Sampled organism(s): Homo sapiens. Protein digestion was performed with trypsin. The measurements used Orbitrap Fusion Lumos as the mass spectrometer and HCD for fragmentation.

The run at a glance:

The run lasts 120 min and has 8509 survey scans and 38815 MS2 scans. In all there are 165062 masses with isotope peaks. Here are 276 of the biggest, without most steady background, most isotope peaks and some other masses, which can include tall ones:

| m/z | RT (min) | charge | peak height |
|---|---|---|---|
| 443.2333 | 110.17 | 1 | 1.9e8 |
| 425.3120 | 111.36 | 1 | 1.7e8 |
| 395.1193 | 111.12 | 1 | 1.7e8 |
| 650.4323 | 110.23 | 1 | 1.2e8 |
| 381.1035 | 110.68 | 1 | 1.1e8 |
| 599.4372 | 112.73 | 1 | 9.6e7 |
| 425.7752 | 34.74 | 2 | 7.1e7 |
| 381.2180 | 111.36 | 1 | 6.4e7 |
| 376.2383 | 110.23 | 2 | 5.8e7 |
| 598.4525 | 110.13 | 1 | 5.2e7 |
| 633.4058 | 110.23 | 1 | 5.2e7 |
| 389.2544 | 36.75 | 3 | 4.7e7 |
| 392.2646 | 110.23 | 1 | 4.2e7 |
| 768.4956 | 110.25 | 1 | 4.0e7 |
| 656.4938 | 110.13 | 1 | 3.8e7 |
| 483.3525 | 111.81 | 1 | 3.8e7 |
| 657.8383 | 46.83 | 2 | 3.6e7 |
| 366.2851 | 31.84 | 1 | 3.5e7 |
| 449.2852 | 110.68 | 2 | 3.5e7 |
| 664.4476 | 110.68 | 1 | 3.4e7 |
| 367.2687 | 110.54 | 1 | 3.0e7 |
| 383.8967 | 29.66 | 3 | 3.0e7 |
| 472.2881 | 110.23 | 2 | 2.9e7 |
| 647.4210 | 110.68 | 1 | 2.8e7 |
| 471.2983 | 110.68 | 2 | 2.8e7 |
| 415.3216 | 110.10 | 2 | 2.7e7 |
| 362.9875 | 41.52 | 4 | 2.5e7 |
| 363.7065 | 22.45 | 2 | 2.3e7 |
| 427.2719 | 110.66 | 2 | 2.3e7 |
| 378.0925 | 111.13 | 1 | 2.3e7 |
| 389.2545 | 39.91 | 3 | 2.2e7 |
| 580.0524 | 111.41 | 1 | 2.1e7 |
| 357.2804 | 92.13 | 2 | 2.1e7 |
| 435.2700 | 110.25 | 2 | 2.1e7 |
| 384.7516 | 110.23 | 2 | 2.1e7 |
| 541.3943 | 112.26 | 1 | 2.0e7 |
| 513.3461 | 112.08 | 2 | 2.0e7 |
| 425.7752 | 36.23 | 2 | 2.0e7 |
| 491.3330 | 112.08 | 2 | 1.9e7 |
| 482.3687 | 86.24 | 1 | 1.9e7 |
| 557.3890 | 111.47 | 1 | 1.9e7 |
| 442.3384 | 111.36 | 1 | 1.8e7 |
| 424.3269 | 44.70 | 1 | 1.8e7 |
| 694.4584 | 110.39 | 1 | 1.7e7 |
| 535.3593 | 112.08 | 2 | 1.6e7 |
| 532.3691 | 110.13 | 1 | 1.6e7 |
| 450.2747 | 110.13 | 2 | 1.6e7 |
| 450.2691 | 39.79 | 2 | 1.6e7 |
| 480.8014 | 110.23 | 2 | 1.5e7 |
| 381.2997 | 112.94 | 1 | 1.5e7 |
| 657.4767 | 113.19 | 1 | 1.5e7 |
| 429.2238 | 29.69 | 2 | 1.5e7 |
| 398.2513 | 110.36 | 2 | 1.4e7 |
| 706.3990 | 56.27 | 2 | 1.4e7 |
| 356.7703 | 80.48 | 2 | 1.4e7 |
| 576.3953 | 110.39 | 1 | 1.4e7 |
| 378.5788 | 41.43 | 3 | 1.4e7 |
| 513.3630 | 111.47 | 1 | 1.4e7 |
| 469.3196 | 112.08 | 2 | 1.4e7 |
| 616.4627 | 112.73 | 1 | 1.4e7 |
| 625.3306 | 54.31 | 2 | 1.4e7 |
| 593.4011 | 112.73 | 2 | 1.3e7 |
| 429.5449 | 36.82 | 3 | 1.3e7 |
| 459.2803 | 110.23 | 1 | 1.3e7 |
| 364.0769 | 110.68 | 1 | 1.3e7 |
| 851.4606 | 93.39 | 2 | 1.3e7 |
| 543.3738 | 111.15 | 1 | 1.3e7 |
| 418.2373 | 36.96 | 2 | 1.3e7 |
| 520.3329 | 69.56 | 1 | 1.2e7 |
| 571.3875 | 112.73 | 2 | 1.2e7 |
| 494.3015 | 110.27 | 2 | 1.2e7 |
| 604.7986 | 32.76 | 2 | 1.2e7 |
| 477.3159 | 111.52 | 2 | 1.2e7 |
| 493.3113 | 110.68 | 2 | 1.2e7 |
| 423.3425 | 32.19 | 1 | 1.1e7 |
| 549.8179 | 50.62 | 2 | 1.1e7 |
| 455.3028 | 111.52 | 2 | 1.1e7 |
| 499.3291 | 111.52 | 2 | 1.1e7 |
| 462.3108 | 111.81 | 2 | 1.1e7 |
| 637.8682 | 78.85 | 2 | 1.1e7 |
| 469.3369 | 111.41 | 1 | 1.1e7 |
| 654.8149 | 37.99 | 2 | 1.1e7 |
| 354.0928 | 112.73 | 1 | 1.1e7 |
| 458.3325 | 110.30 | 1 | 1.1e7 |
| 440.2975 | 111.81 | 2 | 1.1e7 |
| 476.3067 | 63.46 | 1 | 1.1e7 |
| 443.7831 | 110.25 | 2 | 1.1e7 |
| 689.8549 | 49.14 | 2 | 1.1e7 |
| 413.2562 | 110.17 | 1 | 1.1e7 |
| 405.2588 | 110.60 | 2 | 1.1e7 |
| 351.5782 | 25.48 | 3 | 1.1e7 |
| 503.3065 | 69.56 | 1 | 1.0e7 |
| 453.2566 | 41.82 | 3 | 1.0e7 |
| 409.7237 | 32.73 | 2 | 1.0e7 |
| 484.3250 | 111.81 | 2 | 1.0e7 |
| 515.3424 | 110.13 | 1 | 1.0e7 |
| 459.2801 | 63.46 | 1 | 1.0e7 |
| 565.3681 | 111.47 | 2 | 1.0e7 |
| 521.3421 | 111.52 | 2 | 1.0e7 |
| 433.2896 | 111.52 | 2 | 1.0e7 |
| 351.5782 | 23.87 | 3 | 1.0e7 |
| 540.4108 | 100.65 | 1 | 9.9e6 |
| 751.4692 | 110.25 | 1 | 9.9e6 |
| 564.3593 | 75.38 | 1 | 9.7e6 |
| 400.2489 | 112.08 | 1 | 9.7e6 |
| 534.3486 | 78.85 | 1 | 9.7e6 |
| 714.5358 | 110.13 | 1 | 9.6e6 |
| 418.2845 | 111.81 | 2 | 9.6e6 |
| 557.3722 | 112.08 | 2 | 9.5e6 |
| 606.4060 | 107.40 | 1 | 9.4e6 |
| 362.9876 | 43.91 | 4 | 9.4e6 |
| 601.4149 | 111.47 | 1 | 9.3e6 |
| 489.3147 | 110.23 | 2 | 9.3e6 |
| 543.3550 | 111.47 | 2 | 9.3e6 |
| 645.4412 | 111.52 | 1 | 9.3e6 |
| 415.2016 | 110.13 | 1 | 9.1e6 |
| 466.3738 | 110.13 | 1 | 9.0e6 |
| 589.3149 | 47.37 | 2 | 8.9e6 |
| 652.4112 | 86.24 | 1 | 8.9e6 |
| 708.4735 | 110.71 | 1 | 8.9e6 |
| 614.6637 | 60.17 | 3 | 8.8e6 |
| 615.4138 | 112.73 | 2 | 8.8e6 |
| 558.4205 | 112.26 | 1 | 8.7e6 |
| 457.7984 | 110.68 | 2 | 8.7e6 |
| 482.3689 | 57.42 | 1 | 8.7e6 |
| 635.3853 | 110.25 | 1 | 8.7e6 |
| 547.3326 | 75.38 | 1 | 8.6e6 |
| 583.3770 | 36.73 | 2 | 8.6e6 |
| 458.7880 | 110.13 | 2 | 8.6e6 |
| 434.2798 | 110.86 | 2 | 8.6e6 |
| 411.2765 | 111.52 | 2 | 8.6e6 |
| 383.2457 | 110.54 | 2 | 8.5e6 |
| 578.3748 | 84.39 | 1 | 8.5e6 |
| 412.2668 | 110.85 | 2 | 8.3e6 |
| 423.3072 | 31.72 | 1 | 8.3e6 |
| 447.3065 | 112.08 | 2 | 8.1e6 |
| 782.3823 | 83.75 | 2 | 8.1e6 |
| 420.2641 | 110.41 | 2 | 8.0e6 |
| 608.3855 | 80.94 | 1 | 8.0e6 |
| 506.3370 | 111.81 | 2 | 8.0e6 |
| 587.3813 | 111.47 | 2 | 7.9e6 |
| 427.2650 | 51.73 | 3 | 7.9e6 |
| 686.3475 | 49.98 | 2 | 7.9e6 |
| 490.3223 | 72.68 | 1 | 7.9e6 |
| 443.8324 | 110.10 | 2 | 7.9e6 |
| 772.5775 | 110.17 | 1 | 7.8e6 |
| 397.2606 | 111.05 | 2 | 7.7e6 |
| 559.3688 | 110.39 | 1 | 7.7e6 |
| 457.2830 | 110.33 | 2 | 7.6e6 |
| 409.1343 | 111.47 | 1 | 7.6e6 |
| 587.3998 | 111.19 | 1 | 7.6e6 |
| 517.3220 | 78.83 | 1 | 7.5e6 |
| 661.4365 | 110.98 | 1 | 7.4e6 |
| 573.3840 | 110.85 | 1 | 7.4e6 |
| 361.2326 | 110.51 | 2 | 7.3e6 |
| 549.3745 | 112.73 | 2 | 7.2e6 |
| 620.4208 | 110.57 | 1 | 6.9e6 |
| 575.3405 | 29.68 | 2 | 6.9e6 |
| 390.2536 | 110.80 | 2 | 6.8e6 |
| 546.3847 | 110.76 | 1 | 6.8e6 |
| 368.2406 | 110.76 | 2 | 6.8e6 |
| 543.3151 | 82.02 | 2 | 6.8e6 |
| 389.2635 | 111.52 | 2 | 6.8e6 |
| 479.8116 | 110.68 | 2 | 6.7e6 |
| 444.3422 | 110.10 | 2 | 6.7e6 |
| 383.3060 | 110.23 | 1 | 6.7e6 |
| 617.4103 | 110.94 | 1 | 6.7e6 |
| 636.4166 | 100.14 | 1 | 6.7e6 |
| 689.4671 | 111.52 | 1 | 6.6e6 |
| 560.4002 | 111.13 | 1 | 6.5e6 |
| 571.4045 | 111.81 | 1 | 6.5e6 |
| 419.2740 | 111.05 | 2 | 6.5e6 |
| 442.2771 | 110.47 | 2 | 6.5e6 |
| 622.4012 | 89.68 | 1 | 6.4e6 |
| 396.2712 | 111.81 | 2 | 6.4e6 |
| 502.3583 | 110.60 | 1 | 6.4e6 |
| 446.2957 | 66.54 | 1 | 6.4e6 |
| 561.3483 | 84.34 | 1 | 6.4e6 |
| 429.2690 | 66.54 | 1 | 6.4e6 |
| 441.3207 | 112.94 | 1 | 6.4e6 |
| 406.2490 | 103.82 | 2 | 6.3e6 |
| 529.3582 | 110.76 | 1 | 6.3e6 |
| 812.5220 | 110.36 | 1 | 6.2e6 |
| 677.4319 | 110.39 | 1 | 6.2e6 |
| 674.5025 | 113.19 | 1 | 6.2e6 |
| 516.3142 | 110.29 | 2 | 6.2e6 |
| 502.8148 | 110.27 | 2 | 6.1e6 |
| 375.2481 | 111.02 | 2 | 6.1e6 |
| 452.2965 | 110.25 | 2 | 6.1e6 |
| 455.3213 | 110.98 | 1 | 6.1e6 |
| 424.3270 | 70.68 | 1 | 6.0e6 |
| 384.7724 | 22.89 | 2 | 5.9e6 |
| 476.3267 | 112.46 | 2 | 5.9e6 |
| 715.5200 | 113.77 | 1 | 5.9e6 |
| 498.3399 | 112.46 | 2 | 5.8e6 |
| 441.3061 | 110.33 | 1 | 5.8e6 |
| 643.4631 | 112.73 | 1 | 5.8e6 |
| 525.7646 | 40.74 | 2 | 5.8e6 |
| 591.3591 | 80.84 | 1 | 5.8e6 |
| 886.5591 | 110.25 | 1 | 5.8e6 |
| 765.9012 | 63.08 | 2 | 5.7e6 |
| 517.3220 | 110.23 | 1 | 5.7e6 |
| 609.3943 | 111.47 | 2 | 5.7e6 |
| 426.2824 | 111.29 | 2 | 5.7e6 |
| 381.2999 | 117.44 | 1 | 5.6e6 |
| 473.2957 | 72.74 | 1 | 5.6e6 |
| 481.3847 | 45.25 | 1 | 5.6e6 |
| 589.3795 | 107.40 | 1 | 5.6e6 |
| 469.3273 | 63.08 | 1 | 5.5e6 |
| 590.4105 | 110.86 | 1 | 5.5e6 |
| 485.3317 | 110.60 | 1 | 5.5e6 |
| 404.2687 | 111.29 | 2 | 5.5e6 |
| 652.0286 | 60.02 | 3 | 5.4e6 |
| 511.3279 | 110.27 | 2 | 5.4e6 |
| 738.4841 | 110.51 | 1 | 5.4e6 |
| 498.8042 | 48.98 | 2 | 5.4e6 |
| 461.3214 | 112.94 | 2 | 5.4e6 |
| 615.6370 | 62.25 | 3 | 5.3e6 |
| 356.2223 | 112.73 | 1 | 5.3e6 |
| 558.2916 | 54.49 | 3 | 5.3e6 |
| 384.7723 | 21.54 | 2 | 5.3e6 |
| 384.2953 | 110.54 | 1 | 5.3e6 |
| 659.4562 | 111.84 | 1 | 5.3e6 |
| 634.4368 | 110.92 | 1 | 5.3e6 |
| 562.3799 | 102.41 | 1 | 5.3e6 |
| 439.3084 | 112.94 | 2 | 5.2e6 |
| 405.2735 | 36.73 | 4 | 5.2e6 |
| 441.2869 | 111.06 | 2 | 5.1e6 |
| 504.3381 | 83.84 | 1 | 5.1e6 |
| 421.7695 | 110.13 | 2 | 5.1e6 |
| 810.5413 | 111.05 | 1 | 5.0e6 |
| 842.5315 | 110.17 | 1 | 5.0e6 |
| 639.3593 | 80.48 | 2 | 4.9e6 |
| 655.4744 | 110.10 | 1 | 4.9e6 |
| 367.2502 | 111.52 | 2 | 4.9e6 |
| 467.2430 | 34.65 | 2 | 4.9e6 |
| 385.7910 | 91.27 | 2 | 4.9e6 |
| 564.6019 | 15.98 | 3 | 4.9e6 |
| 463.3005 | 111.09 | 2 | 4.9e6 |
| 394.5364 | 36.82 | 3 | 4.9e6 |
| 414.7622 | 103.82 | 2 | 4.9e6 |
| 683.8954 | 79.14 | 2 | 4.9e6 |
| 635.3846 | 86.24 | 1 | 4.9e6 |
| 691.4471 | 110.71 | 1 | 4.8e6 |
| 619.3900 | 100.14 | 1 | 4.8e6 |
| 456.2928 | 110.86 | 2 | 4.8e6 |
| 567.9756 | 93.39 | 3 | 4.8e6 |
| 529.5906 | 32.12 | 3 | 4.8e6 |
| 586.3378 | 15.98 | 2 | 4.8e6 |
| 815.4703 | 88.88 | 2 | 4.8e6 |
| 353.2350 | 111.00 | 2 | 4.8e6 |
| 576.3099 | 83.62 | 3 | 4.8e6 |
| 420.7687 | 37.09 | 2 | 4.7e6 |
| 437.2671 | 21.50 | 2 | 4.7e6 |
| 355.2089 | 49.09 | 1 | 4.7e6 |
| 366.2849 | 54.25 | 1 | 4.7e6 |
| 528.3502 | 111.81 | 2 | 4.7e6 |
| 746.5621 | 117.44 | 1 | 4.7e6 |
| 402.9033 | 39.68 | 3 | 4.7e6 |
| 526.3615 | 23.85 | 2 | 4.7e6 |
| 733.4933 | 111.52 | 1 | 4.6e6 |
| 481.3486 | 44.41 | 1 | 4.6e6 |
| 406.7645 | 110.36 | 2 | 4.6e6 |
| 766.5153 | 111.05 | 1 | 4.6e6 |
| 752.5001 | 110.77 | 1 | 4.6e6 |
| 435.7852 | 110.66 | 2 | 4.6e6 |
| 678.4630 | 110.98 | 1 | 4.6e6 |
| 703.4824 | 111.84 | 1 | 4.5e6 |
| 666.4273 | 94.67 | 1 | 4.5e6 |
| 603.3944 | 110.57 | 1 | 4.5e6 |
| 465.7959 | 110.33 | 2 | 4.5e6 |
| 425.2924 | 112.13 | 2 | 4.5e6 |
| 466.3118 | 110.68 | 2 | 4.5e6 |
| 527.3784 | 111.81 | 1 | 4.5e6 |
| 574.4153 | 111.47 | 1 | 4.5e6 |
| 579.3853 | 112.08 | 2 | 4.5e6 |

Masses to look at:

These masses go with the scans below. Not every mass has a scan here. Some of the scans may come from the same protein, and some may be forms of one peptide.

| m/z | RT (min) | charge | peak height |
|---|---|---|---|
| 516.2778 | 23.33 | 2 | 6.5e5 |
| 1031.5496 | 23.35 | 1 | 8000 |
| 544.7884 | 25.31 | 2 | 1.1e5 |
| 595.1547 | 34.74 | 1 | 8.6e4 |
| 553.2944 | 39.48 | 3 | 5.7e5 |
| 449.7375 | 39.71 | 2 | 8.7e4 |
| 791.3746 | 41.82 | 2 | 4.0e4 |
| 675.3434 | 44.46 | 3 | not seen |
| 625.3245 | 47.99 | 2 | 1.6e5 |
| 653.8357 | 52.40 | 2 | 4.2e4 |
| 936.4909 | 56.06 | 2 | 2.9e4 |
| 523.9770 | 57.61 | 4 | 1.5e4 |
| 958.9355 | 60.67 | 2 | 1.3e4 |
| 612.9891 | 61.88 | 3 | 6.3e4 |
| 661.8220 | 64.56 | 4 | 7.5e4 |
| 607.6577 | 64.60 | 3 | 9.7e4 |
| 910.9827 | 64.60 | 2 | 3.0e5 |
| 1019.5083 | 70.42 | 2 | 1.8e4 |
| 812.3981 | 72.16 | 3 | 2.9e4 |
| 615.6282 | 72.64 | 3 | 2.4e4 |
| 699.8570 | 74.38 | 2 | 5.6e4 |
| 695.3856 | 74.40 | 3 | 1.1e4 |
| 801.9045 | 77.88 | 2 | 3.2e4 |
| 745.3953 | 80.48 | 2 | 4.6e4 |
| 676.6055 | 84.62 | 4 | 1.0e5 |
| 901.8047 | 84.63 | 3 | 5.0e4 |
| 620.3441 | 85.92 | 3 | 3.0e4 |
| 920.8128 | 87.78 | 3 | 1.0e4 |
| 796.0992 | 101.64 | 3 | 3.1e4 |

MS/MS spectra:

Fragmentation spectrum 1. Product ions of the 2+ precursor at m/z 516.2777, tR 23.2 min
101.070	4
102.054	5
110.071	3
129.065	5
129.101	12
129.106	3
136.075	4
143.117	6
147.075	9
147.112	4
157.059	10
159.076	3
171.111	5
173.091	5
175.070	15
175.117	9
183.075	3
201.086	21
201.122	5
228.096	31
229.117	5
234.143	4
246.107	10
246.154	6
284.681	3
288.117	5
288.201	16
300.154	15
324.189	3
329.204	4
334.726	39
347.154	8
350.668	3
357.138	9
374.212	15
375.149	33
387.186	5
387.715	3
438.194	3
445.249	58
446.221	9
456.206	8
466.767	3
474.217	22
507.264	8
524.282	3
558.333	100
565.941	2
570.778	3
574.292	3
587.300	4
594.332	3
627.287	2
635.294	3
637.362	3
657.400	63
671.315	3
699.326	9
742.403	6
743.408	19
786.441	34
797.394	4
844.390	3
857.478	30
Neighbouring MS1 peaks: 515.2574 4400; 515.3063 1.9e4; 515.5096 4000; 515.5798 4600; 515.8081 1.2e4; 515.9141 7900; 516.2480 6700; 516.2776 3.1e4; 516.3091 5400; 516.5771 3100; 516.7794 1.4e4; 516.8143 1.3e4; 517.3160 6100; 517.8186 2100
Putative IDs:
1. SSAEVIAQAR | 0.99
Protein: Dihydropyrimidinase-related protein 2 (DPYSL2, Q16555)
Fragment matches: 558.33 (y5) | 657.40 (y6) | 445.25 (y4) | 786.44 (y7) | 375.15 (b4) | 228.10 (b3-H2O) | 857.48 (y8) | 474.22 (b5) | 201.09 (internal AE) | 374.21 (y3) | 300.15 (internal AEV) | 175.07 (b2) | 157.06 (b2-H2O) | 246.11 (b3) | 147.08 (a2) | 175.12 (y1) | 357.14 (b4-H2O) | 446.22 (a5) | 456.21 (b5-H2O) | 347.15 (a4) | 507.26 (precursor-H2O²⁺) | 246.15 (y2) | 229.12 (internal EV) | 387.19 (internal SAEV) | 201.12 (internal EV-CO) | 173.09 (internal AE-CO) | 288.12 (internal SAE) | 102.05 (imm(E)) | 587.30 (b6) | 329.20 (y6²⁺) | 101.07 (imm(Q)) | 159.08 (internal SA) | 183.08 (internal AE-H2O)

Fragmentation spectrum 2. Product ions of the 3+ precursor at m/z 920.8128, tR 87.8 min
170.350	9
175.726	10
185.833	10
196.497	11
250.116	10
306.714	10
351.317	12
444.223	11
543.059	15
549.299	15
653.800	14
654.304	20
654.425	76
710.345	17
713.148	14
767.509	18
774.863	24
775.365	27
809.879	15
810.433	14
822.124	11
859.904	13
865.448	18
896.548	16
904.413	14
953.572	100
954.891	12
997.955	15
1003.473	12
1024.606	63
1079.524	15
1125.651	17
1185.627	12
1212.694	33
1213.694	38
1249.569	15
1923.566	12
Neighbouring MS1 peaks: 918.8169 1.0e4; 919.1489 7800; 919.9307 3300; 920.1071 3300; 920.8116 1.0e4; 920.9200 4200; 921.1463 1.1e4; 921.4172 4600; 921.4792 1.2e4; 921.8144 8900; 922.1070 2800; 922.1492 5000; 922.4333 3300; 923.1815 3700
Putative IDs:
1. (+57.02)-KTFSHELSDFGLESTAGEIPVVAIR | 0.30
Protein: Protein disulfide-isomerase A3 (PDIA3, P30101), if the peptide is right
Fragment matches: 953.57 (y9) | 654.43 (y6) | 1024.61 (y10) | 1213.69 (y12 M+1) | 1212.69 (y12) | 775.37 (b13²⁺ M+1) | 774.86 (b13²⁺) | 654.30 (b11²⁺ M+1) | 767.51 (y7) | 1125.65 (y11) | 710.35 (b12²⁺) | 896.55 (y8) | 1249.57 (b10) | 653.80 (b11²⁺) | 904.41 (b16²⁺) | 859.90 (b15-H2O²⁺)

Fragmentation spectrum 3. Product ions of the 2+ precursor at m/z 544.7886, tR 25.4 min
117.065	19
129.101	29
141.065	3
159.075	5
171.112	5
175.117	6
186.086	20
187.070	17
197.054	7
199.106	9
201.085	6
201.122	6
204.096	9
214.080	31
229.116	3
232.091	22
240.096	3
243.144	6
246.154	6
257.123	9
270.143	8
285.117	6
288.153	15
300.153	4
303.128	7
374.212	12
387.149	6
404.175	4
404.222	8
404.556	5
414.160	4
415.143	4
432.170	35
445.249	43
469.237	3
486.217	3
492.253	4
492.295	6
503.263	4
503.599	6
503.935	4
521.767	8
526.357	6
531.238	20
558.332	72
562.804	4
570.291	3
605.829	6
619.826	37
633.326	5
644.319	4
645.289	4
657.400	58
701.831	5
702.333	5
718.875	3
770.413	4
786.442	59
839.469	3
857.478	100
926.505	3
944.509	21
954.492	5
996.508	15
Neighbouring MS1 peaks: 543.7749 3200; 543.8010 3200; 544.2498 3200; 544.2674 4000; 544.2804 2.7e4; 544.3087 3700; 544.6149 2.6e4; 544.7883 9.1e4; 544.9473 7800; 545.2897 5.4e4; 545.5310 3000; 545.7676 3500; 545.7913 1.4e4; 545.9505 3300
Relative to scan 1, the neutral mass is about 57.02 Da heavier. The peaks in common include that scan's y1, y2, y3, y4, y5, y6, y7 and y8. Moved by the same mass: that scan's b2 to 232.09, b3 to 303.13, b4 to 432.17, b5 to 531.24, b6 to 644.32.
Putative IDs:
1. (+57.02)-SSAEVIAQAR | 0.70
Protein: Dihydropyrimidinase-related protein 2 (DPYSL2, Q16555), if the peptide is right
Fragment matches: 857.48 (y8) | 558.33 (y5) | 786.44 (y7) | 657.40 (y6) | 445.25 (y4) | 432.17 (b4) | 214.08 (b2-H2O) | 232.09 (b2) | 944.51 (y9) | 531.24 (b5) | 117.07 (a1) | 374.21 (y3) | 204.10 (a2) | 303.13 (b3) | 246.15 (y2) | 285.12 (b3-H2O) | 175.12 (y1) | 201.12 (internal EV-CO) | 201.09 (internal AE) | 159.08 (internal SA) | 414.16 (b4-H2O) | 404.18 (a4) | 300.15 (internal AEV) | 644.32 (b6) | 229.12 (internal EV) | 141.07 (internal SA-H2O) | 926.51 (y9-H2O) | 839.47 (y8-H2O)

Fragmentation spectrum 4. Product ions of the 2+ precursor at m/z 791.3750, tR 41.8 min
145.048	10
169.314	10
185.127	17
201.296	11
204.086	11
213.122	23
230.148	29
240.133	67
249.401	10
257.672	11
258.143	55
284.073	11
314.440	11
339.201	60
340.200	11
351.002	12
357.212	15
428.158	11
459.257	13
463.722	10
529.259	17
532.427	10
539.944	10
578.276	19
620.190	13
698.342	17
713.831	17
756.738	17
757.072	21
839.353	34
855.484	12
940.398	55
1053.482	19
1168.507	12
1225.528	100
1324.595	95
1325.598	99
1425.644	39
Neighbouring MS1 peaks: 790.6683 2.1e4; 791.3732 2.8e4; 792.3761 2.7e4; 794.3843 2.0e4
Putative IDs:
1. (+57.02)-VTVGDITC(+57.02)TGEGTSK | 0.80
Protein: Interferon-inducible double-stranded RNA-dependent protein kinase activator A (PRKRA, O75569), if the peptide is right
Fragment matches: 1225.53 (y12) | 1325.60 (y13 M+1) | 1324.60 (y13) | 240.13 (b2-H2O) | 339.20 (b3-H2O) | 258.14 (b2) | 940.40 (y9) | 1425.64 (y14) | 839.35 (y8) | 230.15 (a2) | 578.28 (y6) | 1053.48 (y10) | 529.26 (b5) | 357.21 (b3) | 1168.51 (y11)

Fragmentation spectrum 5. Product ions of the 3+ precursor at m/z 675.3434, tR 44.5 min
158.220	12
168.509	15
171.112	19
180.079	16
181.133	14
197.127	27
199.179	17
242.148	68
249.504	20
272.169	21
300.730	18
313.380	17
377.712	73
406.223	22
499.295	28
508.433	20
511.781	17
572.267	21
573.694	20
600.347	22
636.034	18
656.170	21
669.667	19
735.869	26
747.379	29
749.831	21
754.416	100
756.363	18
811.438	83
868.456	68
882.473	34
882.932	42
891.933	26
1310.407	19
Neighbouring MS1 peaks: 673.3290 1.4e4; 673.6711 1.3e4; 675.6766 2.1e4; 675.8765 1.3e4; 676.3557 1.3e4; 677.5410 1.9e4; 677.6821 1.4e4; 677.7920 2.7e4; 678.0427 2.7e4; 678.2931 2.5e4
Putative IDs:
1. AAVPSSGSGVGGGGTAGPGTGGLPR | 0.90
Protein: Mitochondrial import receptor subunit TOM70 (TOMM70, O94826)
Fragment matches: 754.42 (y8) | 811.44 (y9) | 377.71 (y8²⁺) | 242.15 (b3) | 882.93 (y22-H2O²⁺) | 882.47 (y10) | 499.30 (y5) | 197.13 (internal VP) | 891.93 (y22²⁺) | 406.22 (y9²⁺) | 600.35 (y6) | 272.17 (y2) | 669.67 (precursor-NH3³⁺) | 171.11 (internal AV)

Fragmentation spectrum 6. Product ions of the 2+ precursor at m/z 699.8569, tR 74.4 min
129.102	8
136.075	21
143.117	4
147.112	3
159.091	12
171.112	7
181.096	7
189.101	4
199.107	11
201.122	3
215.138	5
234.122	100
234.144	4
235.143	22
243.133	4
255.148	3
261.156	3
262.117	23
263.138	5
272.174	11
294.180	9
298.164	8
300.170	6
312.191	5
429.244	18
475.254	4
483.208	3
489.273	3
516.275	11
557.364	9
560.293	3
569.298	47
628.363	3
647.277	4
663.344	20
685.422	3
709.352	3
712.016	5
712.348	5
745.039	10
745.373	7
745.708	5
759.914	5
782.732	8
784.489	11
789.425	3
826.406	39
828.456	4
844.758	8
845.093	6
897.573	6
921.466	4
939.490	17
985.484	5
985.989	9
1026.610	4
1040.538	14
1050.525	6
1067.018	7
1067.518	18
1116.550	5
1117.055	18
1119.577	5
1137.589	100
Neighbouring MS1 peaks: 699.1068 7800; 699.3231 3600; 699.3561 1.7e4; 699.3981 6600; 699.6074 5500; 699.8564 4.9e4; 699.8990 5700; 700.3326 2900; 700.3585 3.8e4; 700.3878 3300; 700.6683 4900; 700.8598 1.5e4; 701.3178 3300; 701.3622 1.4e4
Putative IDs:
1. (+57.02)-GFPTIYFSPANK | 0.55
Protein: Protein disulfide-isomerase A3 (PDIA3, P30101), if the peptide is right
Fragment matches: 234.12 (a2) | 1137.59 (y10) | 569.30 (y10²⁺) | 826.41 (y7) | 262.12 (b2) | 136.08 (imm(Y)) | 663.34 (y6) | 1067.52 (b9) | 429.24 (y4) | 939.49 (y8) | 1040.54 (y9) | 199.11 (internal PT) | 516.28 (y5) | 294.18 (internal PTI-H2O) | 129.10 (y1-H2O) | 171.11 (internal PT-CO) | 181.10 (internal PT-H2O) | 215.14 (internal TI) | 312.19 (internal PTI) | 1119.58 (y10-H2O) | 475.25 (internal PTIY) | 709.35 (internal PTIYFS) | 147.11 (y1) | 261.16 (y2) | 560.29 (y10-H2O²⁺)

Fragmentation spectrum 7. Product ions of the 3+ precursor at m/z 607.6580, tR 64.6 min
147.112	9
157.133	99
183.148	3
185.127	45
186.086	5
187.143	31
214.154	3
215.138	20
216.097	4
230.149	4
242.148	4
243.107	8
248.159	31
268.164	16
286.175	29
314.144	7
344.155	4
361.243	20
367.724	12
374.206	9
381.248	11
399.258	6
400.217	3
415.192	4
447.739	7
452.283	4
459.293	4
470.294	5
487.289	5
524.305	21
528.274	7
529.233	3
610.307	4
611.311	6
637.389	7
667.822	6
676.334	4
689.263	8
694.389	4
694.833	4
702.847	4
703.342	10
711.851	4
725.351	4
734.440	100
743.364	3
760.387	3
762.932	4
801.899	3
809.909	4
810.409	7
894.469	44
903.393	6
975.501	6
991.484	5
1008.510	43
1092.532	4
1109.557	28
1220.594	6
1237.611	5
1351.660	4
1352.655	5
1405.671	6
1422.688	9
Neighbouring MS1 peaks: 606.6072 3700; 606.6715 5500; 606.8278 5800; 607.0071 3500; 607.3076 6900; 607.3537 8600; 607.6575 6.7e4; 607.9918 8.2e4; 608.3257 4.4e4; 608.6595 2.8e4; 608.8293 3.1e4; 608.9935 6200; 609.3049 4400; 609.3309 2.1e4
Putative IDs:
1. AITIANQTNC(+57.02)PLYITK | 0.99
Protein: Dihydropyrimidinase-related protein 2 (DPYSL2, Q16555)
Fragment matches: 734.44 (y6) | 157.13 (a2) | 185.13 (b2) | 894.47 (y7) | 1008.51 (y8) | 248.16 (y2) | 187.14 (internal IT-CO) | 286.18 (b3) | 1109.56 (y9) | 524.31 (y4) | 361.24 (y3) | 215.14 (internal IT) | 268.16 (b3-H2O) | 367.72 (y6²⁺) | 381.25 (b4-H2O) | 703.34 (y12-NH3²⁺) | 374.21 (internal PLY) | 1422.69 (y12) | 147.11 (y1) | 243.11 (internal NQ) | 810.41 (y14-NH3²⁺) | 314.14 (internal ANQ) | 447.74 (y7²⁺) | 637.39 (y5) | 667.82 (y11-NH3²⁺) | 1405.67 (y12-NH3) | 1220.59 (y10-NH3) | 399.26 (b4) | 487.29 (internal PLYI) | 186.09 (internal AN) | 991.48 (y8-NH3) | 470.29 (b5) | 1237.61 (y10) | 1352.66 (y11 M+1) | 1092.53 (y9-NH3) | 452.28 (b5-H2O) | 610.31 (y10-H2O²⁺) | 809.91 (y14-H2O²⁺) | 702.85 (y12-H2O²⁺) | 1351.66 (y11) | 415.19 (internal ANQT) | 230.15 (y2-H2O) | 676.33 (y11²⁺) | 344.16 (internal NQT) | 694.39 (b7-H2O) | 711.85 (y12²⁺) | 216.10 (internal TN) | 400.22 (internal TIAN)

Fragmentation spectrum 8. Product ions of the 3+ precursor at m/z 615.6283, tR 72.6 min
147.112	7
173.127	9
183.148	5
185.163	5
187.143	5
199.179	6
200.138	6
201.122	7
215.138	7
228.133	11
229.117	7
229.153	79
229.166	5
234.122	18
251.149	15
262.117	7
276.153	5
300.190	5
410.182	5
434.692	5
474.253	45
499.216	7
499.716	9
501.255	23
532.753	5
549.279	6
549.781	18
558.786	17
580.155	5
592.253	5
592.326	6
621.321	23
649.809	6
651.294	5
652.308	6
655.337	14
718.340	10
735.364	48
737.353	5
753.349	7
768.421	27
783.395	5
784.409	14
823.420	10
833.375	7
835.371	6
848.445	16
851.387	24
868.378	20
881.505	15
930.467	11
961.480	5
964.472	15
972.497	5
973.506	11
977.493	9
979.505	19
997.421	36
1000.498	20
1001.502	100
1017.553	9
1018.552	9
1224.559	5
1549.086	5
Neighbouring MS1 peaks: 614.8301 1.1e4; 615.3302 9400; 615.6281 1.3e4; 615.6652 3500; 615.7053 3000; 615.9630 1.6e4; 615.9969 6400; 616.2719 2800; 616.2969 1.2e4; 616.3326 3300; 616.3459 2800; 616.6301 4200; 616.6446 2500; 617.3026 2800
Putative IDs:
1. (+57.02)-GFKFDTDELNFPTEK | 0.65
Protein: Sodium/potassium-transporting ATPase subunit alpha-2 (ATP1A2, P50993), if the peptide is right
Fragment matches: 735.36 (y6) | 474.25 (y4) | 997.42 (b8) | 621.32 (y5) | 868.38 (b7) | 234.12 (a2) | 848.45 (y7) | 718.34 (y6-NH3) | 977.49 (y8) | 147.11 (y1) | 229.12 (y4-NH3²⁺) | 499.22 (b8²⁺) | 262.12 (b2) | 753.35 (b6) | 652.31 (b5) | 1224.56 (b10) | 276.15 (y2) | 434.69 (b7²⁺)

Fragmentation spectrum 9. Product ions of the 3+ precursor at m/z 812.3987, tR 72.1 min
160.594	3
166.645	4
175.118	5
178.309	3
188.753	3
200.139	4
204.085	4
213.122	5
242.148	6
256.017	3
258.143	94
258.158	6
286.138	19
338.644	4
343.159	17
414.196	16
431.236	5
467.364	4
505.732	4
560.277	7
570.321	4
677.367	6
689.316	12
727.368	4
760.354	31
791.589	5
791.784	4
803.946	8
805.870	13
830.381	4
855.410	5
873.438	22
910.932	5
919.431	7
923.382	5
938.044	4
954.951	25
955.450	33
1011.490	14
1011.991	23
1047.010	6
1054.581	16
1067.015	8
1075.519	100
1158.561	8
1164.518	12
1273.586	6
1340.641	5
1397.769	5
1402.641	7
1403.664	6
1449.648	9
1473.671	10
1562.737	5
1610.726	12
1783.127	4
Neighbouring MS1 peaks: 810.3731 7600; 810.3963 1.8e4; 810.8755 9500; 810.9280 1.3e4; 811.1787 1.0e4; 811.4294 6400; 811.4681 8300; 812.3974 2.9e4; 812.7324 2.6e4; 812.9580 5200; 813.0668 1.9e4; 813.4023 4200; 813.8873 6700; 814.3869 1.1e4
Putative IDs:
1. GEVGAPGSKGEAGPTGPMGAMGPLGPR | 0.60
Protein: Collagen alpha-2(V) chain (COL5A2, P05997), if the peptide is right
Fragment matches: 1075.52 (y24²⁺) | 258.14 (a3) | 1011.99 (y22²⁺ M+1) | 286.14 (b3) | 343.16 (b4) | 414.20 (b5) | 1011.49 (y22²⁺) | 1067.02 (y24-NH3²⁺) | 1047.01 (y23²⁺) | 175.12 (y1)

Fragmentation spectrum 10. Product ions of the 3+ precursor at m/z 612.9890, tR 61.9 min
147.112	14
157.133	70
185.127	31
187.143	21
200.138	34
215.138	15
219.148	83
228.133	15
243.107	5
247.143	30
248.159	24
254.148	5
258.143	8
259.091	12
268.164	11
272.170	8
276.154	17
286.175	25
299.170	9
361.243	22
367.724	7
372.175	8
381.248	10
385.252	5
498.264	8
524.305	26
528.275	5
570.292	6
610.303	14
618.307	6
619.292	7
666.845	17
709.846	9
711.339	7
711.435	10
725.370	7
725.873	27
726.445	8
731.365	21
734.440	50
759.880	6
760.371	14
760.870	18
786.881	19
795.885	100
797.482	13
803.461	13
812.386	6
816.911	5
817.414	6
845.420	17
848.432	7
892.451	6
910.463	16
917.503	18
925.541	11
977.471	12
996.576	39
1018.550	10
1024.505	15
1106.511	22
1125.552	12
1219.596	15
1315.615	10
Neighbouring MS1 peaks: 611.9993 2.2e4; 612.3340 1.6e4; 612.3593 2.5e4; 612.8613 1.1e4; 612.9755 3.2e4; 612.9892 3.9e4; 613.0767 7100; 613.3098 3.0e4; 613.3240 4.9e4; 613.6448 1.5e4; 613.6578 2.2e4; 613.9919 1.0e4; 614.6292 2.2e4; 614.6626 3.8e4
Putative IDs:
1. AITIANQTNC(+57.02)P(+15.99)LYITK | 0.45
Protein: Dihydropyrimidinase-related protein 2 (DPYSL2, Q16555), if the peptide is right
Fragment matches: 157.13 (a2) | 185.13 (b2) | 524.31 (y4) | 286.18 (b3) | 248.16 (y2) | 361.24 (y3) | 910.46 (y7) | 1024.51 (y8) | 147.11 (y1) | 1125.55 (y9) | 268.16 (b3-H2O) | 381.25 (b4-H2O) | 299.17 (internal IAN) | 711.34 (y12-NH3²⁺) | 618.31 (y10-H2O²⁺) | 892.45 (y7-H2O)

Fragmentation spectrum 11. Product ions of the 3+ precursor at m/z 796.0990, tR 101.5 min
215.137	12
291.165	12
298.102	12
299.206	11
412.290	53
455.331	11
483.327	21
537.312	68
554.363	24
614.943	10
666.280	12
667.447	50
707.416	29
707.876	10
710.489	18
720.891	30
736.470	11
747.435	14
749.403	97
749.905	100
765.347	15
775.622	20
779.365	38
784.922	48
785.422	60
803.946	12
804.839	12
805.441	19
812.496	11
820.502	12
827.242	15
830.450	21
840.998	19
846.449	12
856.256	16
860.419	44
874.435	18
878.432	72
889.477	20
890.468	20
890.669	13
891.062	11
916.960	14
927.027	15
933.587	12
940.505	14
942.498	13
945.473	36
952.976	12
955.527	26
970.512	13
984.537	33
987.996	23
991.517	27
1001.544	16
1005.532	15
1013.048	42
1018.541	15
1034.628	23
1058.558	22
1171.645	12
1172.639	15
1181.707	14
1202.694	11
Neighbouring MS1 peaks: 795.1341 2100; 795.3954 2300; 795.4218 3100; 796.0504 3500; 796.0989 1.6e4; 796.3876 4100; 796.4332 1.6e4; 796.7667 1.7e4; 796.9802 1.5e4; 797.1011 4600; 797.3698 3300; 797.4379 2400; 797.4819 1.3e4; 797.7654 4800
Putative IDs:
1. KGLIAAIC(+47.98)AGPTALLAHEIGFGSK | 0.90
Protein: Parkinson disease protein 7 (PARK7, Q99497)
Fragment matches: 749.91 (y15²⁺ M+1) | 749.40 (y15²⁺) | 785.42 (y16²⁺ M+1) | 412.29 (b4) | 667.45 (b7) | 784.92 (y16²⁺) | 860.42 (y17²⁺) | 945.47 (y9) | 720.89 (y14²⁺) | 554.36 (b6) | 988.00 (y20²⁺) | 1058.56 (y10) | 483.33 (b5) | 889.48 (b9) | 874.44 (y8) | 1172.64 (y11 M+1) | 916.96 (y18²⁺) | 1171.65 (y11) | 291.17 (y3) | 455.33 (a5) | 299.21 (b3)

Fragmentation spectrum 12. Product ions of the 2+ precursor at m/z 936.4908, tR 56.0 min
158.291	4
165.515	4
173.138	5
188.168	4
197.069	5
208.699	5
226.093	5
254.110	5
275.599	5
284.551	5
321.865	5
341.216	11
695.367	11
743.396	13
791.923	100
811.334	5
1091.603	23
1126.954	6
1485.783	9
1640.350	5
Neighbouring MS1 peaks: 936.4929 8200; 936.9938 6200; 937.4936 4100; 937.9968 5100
Putative IDs:
1. STTPPPAEPVSLPQEPPK | 0.90
Protein: Ras GTPase-activating protein-binding protein 2 (G3BP2, Q9UN86)
Fragment matches: 791.92 (y15²⁺) | 1091.60 (y10) | 743.40 (y14²⁺) | 341.22 (y3) | 695.37 (y6) | 1485.78 (y14)

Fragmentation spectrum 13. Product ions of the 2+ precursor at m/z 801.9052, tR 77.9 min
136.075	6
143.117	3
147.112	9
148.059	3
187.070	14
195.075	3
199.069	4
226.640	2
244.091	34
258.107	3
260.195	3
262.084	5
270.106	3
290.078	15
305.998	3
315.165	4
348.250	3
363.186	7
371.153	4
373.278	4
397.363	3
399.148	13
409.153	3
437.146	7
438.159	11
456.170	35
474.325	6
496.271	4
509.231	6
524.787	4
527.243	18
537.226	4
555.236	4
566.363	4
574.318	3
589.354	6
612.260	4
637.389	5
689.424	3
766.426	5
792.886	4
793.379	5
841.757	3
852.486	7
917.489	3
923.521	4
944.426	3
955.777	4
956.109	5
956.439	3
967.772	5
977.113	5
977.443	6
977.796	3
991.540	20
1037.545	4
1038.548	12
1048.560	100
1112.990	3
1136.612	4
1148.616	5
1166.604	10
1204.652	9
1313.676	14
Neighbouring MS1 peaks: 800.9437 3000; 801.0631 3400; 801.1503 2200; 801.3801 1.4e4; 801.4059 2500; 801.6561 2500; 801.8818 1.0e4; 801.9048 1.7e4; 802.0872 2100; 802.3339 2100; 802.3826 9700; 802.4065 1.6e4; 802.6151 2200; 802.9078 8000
Putative IDs:
1. (-17.03)-QTGEGVGPQEYTLLK | 0.99
Protein: Leucine--tRNA ligase, cytoplasmic (LARS1, Q9P2J5)
Fragment matches: 1048.56 (y9) | 456.17 (b5) | 244.09 (internal GEG) | 991.54 (y8) | 527.24 (a6) | 187.07 (internal GE) | 399.15 (b4) | 438.16 (b5-H2O) | 147.11 (y1) | 1204.65 (y11) | 474.33 (y4) | 136.08 (imm(Y)) | 637.39 (y5) | 766.43 (y6) | 793.38 (precursor-NH3²⁺) | 496.27 (y8²⁺) | 792.89 (precursor-H2O²⁺) | 612.26 (b7) | 555.24 (b6) | 537.23 (b6-H2O) | 371.15 (a4) | 373.28 (y3) | 524.79 (y9²⁺) | 260.20 (y2) | 258.11 (internal QE) | 195.08 (b2-H2O) | 574.32 (y10²⁺) | 270.11 (b3)

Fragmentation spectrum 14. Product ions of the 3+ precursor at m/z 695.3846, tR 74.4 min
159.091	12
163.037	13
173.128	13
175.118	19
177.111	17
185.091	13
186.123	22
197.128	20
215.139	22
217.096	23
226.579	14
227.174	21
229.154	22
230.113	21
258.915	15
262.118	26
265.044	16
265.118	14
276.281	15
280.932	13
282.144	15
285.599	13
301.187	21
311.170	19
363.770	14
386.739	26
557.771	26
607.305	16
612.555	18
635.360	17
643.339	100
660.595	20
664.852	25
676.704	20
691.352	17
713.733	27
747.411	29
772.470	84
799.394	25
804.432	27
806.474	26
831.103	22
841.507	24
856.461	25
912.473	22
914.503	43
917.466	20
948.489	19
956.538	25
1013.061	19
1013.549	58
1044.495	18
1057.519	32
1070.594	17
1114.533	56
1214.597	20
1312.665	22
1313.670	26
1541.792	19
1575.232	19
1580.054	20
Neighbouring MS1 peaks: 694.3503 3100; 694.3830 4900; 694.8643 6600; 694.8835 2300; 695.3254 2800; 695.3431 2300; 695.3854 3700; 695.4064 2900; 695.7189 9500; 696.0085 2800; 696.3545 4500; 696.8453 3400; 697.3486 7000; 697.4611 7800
Putative IDs:
1. K(+57.02)AQDEGLLSDVVPFKVPGK | 0.35
Protein: Trifunctional enzyme subunit beta, mitochondrial (HADHB, P55084), if the peptide is right
Fragment matches: 772.47 (y7) | 1114.53 (b10) | 914.50 (y17²⁺) | 1313.67 (b12 M+1) | 386.74 (y7²⁺) | 557.77 (b10²⁺) | 799.39 (b7) | 912.47 (b8) | 1312.67 (b12) | 186.12 (y2-H2O) | 301.19 (y3) | 607.31 (b11²⁺)

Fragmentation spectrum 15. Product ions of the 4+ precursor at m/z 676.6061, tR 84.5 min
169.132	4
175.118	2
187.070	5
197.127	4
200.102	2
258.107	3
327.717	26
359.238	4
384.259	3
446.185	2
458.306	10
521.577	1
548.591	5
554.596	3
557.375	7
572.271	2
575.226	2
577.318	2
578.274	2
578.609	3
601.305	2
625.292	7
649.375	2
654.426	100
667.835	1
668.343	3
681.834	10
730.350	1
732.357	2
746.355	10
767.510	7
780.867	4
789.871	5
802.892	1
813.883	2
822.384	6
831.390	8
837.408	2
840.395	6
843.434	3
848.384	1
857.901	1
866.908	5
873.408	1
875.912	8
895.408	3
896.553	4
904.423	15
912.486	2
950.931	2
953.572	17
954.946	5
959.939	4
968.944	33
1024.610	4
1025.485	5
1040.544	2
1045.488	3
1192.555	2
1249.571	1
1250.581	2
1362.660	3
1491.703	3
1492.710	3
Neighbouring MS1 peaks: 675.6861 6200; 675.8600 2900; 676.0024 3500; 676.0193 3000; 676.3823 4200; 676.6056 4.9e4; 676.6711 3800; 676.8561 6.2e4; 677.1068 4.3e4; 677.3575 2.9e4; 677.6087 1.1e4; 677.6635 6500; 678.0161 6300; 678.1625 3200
Putative IDs:
1. KTFSHELSDFGLESTAGEIPVVAIR | 0.99
Protein: Protein disulfide-isomerase A3 (PDIA3, P30101)
Fragment matches: 654.43 (y6) | 968.94 (b18²⁺) | 327.72 (y6²⁺) | 953.57 (y9) | 904.42 (b17²⁺) | 681.83 (b12²⁺) | 746.36 (b13²⁺) | 458.31 (y4) | 875.91 (b16²⁺) | 831.39 (b15-H2O²⁺) | 767.51 (y7) | 557.38 (y5) | 625.29 (b11²⁺) | 840.40 (b15²⁺) | 1025.49 (b19²⁺) | 866.91 (b16-H2O²⁺) | 187.07 (internal GE) | 789.87 (b14²⁺) | 780.87 (b14-H2O²⁺) | 197.13 (internal PV) | 1024.61 (y10) | 959.94 (b18-H2O²⁺) | 896.55 (y8) | 169.13 (internal PV-CO) | 359.24 (y3) | 384.26 (y7²⁺) | 1045.49 (b9) | 1362.66 (b12) | 1492.71 (b13 M+1) | 1491.70 (b13) | 843.43 (b7) | 258.11 (internal AGE) | 1192.56 (b10) | 175.12 (y1) | 601.31 (b5) | 1250.58 (b11 M+1) | 1249.57 (b11) | 730.35 (b6)

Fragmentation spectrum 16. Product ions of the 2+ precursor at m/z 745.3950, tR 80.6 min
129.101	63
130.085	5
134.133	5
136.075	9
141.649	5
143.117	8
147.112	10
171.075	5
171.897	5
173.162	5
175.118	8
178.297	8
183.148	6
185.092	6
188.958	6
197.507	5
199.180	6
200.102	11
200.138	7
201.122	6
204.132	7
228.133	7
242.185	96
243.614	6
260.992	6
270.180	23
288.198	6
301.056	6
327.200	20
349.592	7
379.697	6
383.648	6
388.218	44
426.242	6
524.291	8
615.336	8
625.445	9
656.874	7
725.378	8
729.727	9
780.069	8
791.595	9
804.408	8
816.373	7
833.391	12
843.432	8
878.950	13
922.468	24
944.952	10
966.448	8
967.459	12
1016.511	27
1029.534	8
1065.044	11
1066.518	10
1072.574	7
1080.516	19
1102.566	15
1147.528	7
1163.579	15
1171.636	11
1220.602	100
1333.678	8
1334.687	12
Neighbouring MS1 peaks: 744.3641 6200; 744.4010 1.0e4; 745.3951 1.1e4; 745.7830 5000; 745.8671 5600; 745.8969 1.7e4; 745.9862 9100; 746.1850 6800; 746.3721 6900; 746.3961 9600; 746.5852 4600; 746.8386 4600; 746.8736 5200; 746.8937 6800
Putative IDs:
1. (+57.02)-VLGFC(+57.02)QLNLPSGK | 0.75
Protein: Sodium/potassium-transporting ATPase subunit alpha-2 (ATP1A2, P50993), if the peptide is right
Fragment matches: 1220.60 (y11) | 242.19 (a2) | 129.10 (a1) | 388.22 (y4) | 1016.51 (y9) | 270.18 (b2) | 327.20 (b3) | 1102.57 (b9) | 1163.58 (y10) | 1334.69 (y12 M+1) | 147.11 (y1) | 1333.68 (y12) | 615.34 (y6) | 200.14 (internal LN-CO) | 228.13 (internal LN) | 204.13 (y2) | 185.09 (internal PS) | 130.09 (y1-NH3)

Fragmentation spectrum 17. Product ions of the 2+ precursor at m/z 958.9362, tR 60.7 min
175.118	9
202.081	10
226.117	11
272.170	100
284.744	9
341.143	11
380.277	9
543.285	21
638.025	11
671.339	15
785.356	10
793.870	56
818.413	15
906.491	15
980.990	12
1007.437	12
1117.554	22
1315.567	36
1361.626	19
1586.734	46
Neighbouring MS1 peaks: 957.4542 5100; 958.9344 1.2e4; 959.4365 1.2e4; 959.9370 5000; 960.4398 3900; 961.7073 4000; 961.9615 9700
Putative IDs:
1. NSEPQDEGELFQGVDPR | 0.99
Protein: Neurosecretory protein VGF (VGF, O15240)
Fragment matches: 272.17 (y2) | 793.87 (y14²⁺) | 1586.73 (y14) | 1117.55 (y10) | 543.29 (y5) | 1361.63 (y12) | 671.34 (y6) | 818.41 (y7) | 341.14 (internal PQD) | 226.12 (internal PQ) | 202.08 (b2) | 785.36 (y14-NH3²⁺) | 175.12 (y1)

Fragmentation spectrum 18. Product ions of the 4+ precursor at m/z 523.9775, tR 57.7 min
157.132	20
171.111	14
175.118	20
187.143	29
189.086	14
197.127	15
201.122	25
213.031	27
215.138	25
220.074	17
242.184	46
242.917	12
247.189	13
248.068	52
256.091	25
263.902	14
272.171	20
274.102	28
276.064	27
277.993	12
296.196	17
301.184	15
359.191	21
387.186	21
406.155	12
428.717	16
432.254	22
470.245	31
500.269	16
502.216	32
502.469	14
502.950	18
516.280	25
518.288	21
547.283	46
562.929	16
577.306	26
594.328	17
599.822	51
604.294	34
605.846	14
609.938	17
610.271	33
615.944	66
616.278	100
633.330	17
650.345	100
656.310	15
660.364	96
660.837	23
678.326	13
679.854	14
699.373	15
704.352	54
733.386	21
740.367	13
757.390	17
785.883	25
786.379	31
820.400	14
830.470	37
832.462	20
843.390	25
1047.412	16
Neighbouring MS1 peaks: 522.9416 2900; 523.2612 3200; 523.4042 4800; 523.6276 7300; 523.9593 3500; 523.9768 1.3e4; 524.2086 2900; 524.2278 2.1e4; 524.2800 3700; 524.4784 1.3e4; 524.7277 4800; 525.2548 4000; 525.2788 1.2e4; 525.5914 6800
Putative IDs:
1. SC(+57.02)C(+57.02)DYSLHVDISE(+57.02)WHK | 0.55
2. SC(+57.02)C(+57.02)DYSLHVDISEWH(+57.02)K | 0.15
Protein: Dihydropyrimidinase-related protein 2 (DPYSL2, Q16555), if the peptide is right
Fragment matches (top candidate): 616.28 (y14³⁺ M+1) | 615.94 (y14³⁺) | 704.35 (y11²⁺) | 248.07 (b2) | 604.29 (y9²⁺) | 502.22 (y15⁴⁺) | 470.25 (y3) | 786.38 (y12²⁺ M+1) | 843.39 (y13²⁺) | 785.88 (y12²⁺) | 660.84 (y10²⁺) | 387.19 (internal ISE(+57.02)) | 220.07 (a2) | 428.72 (y6²⁺) | 656.31 (y4) | 502.47 (y15⁴⁺ M+1)

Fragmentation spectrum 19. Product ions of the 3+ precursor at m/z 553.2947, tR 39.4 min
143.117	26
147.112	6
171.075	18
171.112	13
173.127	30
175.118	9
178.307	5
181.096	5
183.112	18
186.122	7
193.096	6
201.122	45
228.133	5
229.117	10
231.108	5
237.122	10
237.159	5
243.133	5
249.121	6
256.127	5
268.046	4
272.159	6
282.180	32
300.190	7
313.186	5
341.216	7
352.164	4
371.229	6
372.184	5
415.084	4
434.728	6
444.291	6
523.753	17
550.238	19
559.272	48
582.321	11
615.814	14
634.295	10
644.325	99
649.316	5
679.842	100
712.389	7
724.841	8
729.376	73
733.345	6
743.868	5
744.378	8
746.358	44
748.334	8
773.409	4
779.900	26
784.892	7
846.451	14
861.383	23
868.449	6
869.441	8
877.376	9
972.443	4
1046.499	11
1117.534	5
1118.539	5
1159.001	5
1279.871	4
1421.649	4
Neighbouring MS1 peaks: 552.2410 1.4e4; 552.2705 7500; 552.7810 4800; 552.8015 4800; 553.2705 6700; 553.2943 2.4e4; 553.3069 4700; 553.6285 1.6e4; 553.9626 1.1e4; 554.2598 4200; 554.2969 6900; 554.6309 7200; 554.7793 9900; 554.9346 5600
Putative IDs:
1. VTVAGLAGKDPVQC(+57.02)SR | 0.99
Protein: Parkinson disease protein 7 (PARK7, Q99497)
Fragment matches: 679.84 (y13²⁺) | 644.33 (y12²⁺) | 729.38 (y14²⁺) | 559.27 (y10²⁺) | 201.12 (b2) | 746.36 (y6) | 282.18 (b3-H2O) | 173.13 (a2) | 143.12 (internal VA-CO) | 779.90 (y15²⁺) | 861.38 (y7) | 550.24 (y4) | 183.11 (b2-H2O) | 523.75 (y9²⁺) | 615.81 (y11²⁺) | 171.11 (internal VA) | 1046.50 (y9) | 175.12 (y1) | 341.22 (internal VAGL) | 186.12 (internal GK) | 300.19 (b3) | 272.16 (internal TVA) | 371.23 (b4) | 228.13 (internal VQ) | 372.18 (internal AGKD) | 1118.54 (y10 M+1) | 313.19 (internal AGLA) | 1117.53 (y10)

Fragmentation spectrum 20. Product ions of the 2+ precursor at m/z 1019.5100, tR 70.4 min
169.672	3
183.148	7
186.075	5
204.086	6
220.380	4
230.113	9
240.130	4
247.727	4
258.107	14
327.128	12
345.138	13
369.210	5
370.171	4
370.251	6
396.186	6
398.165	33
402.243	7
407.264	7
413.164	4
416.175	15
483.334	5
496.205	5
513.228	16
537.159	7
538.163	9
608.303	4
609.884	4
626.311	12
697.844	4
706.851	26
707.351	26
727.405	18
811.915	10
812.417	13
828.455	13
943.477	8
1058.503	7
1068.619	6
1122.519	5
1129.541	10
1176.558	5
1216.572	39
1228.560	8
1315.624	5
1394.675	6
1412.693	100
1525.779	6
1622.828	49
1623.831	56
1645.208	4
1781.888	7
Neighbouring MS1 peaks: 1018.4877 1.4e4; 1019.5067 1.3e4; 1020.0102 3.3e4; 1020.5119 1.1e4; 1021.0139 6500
Putative IDs:
1. (+57.02)-AESAPLPVSADDTPEVLNR | 0.65
2. AE(+57.02)SAPLPVSADDTPEVLNR | 0.05
Protein: Phosphatidate cytidylyltransferase 2 (CDS2, O95674), if the peptide is right
Fragment matches (top candidate): 1412.69 (y13) | 1623.83 (y15 M+1) | 1622.83 (y15) | 1216.57 (y11) | 398.17 (b4-H2O) | 707.35 (y13²⁺ M+1) | 706.85 (y13²⁺) | 727.41 (y6) | 513.23 (b5) | 416.18 (b4) | 258.11 (b2) | 345.14 (b3) | 812.42 (y15²⁺ M+1) | 828.46 (y7) | 327.13 (b3-H2O) | 626.31 (b6) | 811.92 (y15²⁺) | 1129.54 (y10) | 230.11 (a2) | 943.48 (y8) | 402.24 (y3) | 407.26 (internal PLPV) | 1058.50 (y9) | 1525.78 (y14) | 1394.68 (y13-H2O) | 369.21 (internal SAPL) | 697.84 (y13-H2O²⁺) | 608.30 (b6-H2O)

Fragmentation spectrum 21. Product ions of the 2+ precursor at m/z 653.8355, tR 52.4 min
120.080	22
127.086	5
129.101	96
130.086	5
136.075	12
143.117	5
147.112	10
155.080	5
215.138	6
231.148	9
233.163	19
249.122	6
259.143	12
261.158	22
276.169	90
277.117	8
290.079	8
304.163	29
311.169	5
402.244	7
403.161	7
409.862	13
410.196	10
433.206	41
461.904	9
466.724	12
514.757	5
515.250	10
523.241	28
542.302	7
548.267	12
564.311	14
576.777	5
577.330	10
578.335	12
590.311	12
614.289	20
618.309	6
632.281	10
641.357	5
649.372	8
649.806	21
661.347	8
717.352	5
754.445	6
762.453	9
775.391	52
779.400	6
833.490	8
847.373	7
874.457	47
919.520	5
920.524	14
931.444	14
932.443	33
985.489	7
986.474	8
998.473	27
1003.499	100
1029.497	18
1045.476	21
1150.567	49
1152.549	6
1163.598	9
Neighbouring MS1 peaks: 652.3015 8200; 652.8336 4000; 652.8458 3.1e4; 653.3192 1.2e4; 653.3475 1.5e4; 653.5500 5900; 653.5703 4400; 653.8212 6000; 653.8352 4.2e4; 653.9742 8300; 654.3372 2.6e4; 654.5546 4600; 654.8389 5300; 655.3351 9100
Putative IDs:
1. (+57.02)-VFEVNASNLEK | 0.75
Protein: Leucine--tRNA ligase, cytoplasmic (LARS1, Q9P2J5), if the peptide is right
Fragment matches: 1003.50 (y9) | 129.10 (a1) | 276.17 (a2) | 775.39 (y7) | 1150.57 (y10) | 874.46 (y8) | 433.21 (b3) | 304.16 (b2) | 120.08 (imm(F)) | 590.31 (y5) | 147.11 (y1) | 277.12 (internal FE) | 661.35 (y6) | 986.47 (y9-NH3) | 985.49 (y9-H2O) | 249.12 (internal FE-CO) | 717.35 (b6) | 130.09 (y1-NH3)

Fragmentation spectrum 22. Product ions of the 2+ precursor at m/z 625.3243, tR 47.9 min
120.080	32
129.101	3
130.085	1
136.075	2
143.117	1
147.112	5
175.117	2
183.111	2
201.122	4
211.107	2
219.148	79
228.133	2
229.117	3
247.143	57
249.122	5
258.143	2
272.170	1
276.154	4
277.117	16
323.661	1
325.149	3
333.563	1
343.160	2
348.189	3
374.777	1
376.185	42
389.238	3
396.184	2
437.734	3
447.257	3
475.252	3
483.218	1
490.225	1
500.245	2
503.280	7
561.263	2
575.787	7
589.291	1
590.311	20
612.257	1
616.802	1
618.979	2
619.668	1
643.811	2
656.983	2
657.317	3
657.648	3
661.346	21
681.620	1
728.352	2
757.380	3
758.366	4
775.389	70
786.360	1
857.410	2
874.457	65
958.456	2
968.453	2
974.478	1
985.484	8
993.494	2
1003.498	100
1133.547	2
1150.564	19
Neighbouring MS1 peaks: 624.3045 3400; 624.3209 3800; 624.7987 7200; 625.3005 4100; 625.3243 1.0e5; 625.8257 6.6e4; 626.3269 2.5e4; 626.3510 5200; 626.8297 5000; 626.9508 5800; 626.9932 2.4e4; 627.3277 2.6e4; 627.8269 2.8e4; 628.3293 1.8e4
Putative IDs:
1. VFEVNASNLEK | 0.99
Protein: Leucine--tRNA ligase, cytoplasmic (LARS1, Q9P2J5)
Fragment matches: 1003.50 (y9) | 219.15 (a2) | 775.39 (y7) | 874.46 (y8) | 247.14 (b2) | 376.19 (b3) | 120.08 (imm(F)) | 661.35 (y6) | 590.31 (y5) | 1150.56 (y10) | 277.12 (internal FE) | 985.48 (y9-H2O) | 575.79 (y10²⁺) | 503.28 (y4) | 249.12 (internal FE-CO) | 147.11 (y1) | 201.12 (internal EV-CO) | 276.15 (y2) | 758.37 (y7-NH3) | 129.10 (y1-H2O) | 447.26 (a4) | 475.25 (b4) | 389.24 (y3) | 437.73 (y8²⁺) | 229.12 (internal EV) | 348.19 (a3) | 325.15 (internal EVN-H2O) | 757.38 (y7-H2O) | 343.16 (internal EVN) | 211.11 (internal EV-H2O) | 258.14 (y2-H2O) | 1133.55 (y10-NH3) | 228.13 (internal NL) | 589.29 (b5) | 616.80 (precursor-NH3²⁺) | 490.23 (internal FEVN) | 130.09 (y1-NH3)

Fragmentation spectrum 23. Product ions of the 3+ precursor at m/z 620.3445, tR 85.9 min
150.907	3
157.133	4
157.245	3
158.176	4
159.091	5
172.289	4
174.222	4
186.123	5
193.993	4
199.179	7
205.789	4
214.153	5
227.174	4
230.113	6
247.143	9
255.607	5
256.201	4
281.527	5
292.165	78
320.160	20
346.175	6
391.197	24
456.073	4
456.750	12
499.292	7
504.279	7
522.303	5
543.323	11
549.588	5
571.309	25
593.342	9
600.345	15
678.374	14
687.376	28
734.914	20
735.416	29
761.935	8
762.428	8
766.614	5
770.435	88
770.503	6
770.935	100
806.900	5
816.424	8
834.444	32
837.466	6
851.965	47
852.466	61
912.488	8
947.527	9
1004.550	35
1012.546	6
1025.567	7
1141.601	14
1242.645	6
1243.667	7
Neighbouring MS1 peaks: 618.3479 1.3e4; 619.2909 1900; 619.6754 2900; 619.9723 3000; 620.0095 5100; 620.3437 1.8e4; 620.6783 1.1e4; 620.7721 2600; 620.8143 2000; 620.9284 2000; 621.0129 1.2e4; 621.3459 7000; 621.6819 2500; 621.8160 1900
Putative IDs:
1. (+57.02)-VYAILTHGIFSGPAISR | 0.70
Protein: Ribose-phosphate pyrophosphokinase 1 (PRPS1, P60891) (or a close relative), if the peptide is right
Fragment matches: 770.94 (y15²⁺ M+1) | 770.44 (y15²⁺) | 292.17 (a2) | 852.47 (y16²⁺ M+1) | 851.97 (y16²⁺) | 1004.55 (y10) | 834.44 (y8) | 735.42 (y14²⁺ M+1) | 687.38 (y7) | 571.31 (y11²⁺) | 391.20 (b3) | 734.91 (y14²⁺) | 320.16 (b2) | 600.35 (y6) | 678.37 (y13²⁺) | 1141.60 (y11) | 456.75 (b8²⁺) | 543.32 (y5) | 947.53 (y9) | 816.42 (y8-H2O) | 912.49 (b8) | 1025.57 (b9) | 199.18 (internal IL-CO) | 504.28 (b4) | 1242.65 (y12) | 837.47 (b7-H2O) | 227.17 (internal IL)

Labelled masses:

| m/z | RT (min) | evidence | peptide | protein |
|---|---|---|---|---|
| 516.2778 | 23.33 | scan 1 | SSAEVIAQAR | DPYSL2 |
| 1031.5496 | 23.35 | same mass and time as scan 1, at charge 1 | SSAEVIAQAR | DPYSL2 |
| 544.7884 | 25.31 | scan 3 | (+57.02)-SSAEVIAQAR (uncertain) | DPYSL2, if the peptide is right |
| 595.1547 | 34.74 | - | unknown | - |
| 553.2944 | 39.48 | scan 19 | VTVAGLAGKDPVQC(+57.02)SR | PARK7 |
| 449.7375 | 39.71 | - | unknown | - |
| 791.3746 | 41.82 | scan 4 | (+57.02)-VTVGDITC(+57.02)TGEGTSK (uncertain) | PRKRA, if the peptide is right |
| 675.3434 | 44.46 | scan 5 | AAVPSSGSGVGGGGTAGPGTGGLPR | TOMM70 |
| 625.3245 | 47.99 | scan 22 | VFEVNASNLEK | LARS1 |
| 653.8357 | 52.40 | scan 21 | (+57.02)-VFEVNASNLEK (uncertain) | LARS1, if the peptide is right |
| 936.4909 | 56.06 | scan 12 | STTPPPAEPVSLPQEPPK | G3BP2 |
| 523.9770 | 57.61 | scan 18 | SC(+57.02)C(+57.02)DYSLHVDISE(+57.02)WHK (uncertain) | DPYSL2, if the peptide is right |
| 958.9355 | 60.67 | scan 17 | NSEPQDEGELFQGVDPR | VGF |
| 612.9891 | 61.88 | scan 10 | AITIANQTNC(+57.02)P(+15.99)LYITK (only a guess) | DPYSL2, if the peptide is right |
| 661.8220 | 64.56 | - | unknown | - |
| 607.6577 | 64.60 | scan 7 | AITIANQTNC(+57.02)PLYITK | DPYSL2 |
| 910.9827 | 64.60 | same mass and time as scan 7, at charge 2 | AITIANQTNC(+57.02)PLYITK | DPYSL2 |
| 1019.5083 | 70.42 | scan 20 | (+57.02)-AESAPLPVSADDTPEVLNR (uncertain) | CDS2, if the peptide is right |
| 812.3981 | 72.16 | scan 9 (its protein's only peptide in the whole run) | GEVGAPGSKGEAGPTGPMGAMGPLGPR (uncertain) | COL5A2, if the peptide is right (rests on one peptide) |
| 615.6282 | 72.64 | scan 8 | (+57.02)-GFKFDTDELNFPTEK (uncertain) | ATP1A2, if the peptide is right |
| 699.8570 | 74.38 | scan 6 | (+57.02)-GFPTIYFSPANK (uncertain) | PDIA3, if the peptide is right |
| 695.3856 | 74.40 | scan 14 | K(+57.02)AQDEGLLSDVVPFKVPGK (only a guess) | HADHB, if the peptide is right |
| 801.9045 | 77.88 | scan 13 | (-17.03)-QTGEGVGPQEYTLLK | LARS1 |
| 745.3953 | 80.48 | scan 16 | (+57.02)-VLGFC(+57.02)QLNLPSGK (uncertain) | ATP1A2, if the peptide is right |
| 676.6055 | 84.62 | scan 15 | KTFSHELSDFGLESTAGEIPVVAIR | PDIA3 |
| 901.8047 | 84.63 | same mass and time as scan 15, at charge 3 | KTFSHELSDFGLESTAGEIPVVAIR | PDIA3 |
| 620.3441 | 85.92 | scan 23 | (+57.02)-VYAILTHGIFSGPAISR (uncertain) | PRPS1 (or a close relative), if the peptide is right |
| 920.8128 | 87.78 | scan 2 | (+57.02)-KTFSHELSDFGLESTAGEIPVVAIR (only a guess) | PDIA3, if the peptide is right |
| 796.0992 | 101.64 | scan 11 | KGLIAAIC(+47.98)AGPTALLAHEIGFGSK | PARK7 |

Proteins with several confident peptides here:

- Scans 1 and 7: 2 peptides of Dihydropyrimidinase-related protein 2 (DPYSL2, Q16555). These scans cover residues 239-254 and 259-268 of its 572 residues. Scans 3, 10 and 18 may belong here too.
- Scans 11 and 19: 2 peptides of Parkinson disease protein 7 (PARK7, Q99497). These scans cover residues 33-48 and 99-122 of its 189 residues.
- Scans 13 and 22: 2 peptides of Leucine--tRNA ligase, cytoplasmic (LARS1, Q9P2J5). These scans cover residues 29-39 and 254-268 of its 1176 residues. Scan 21 may belong here too.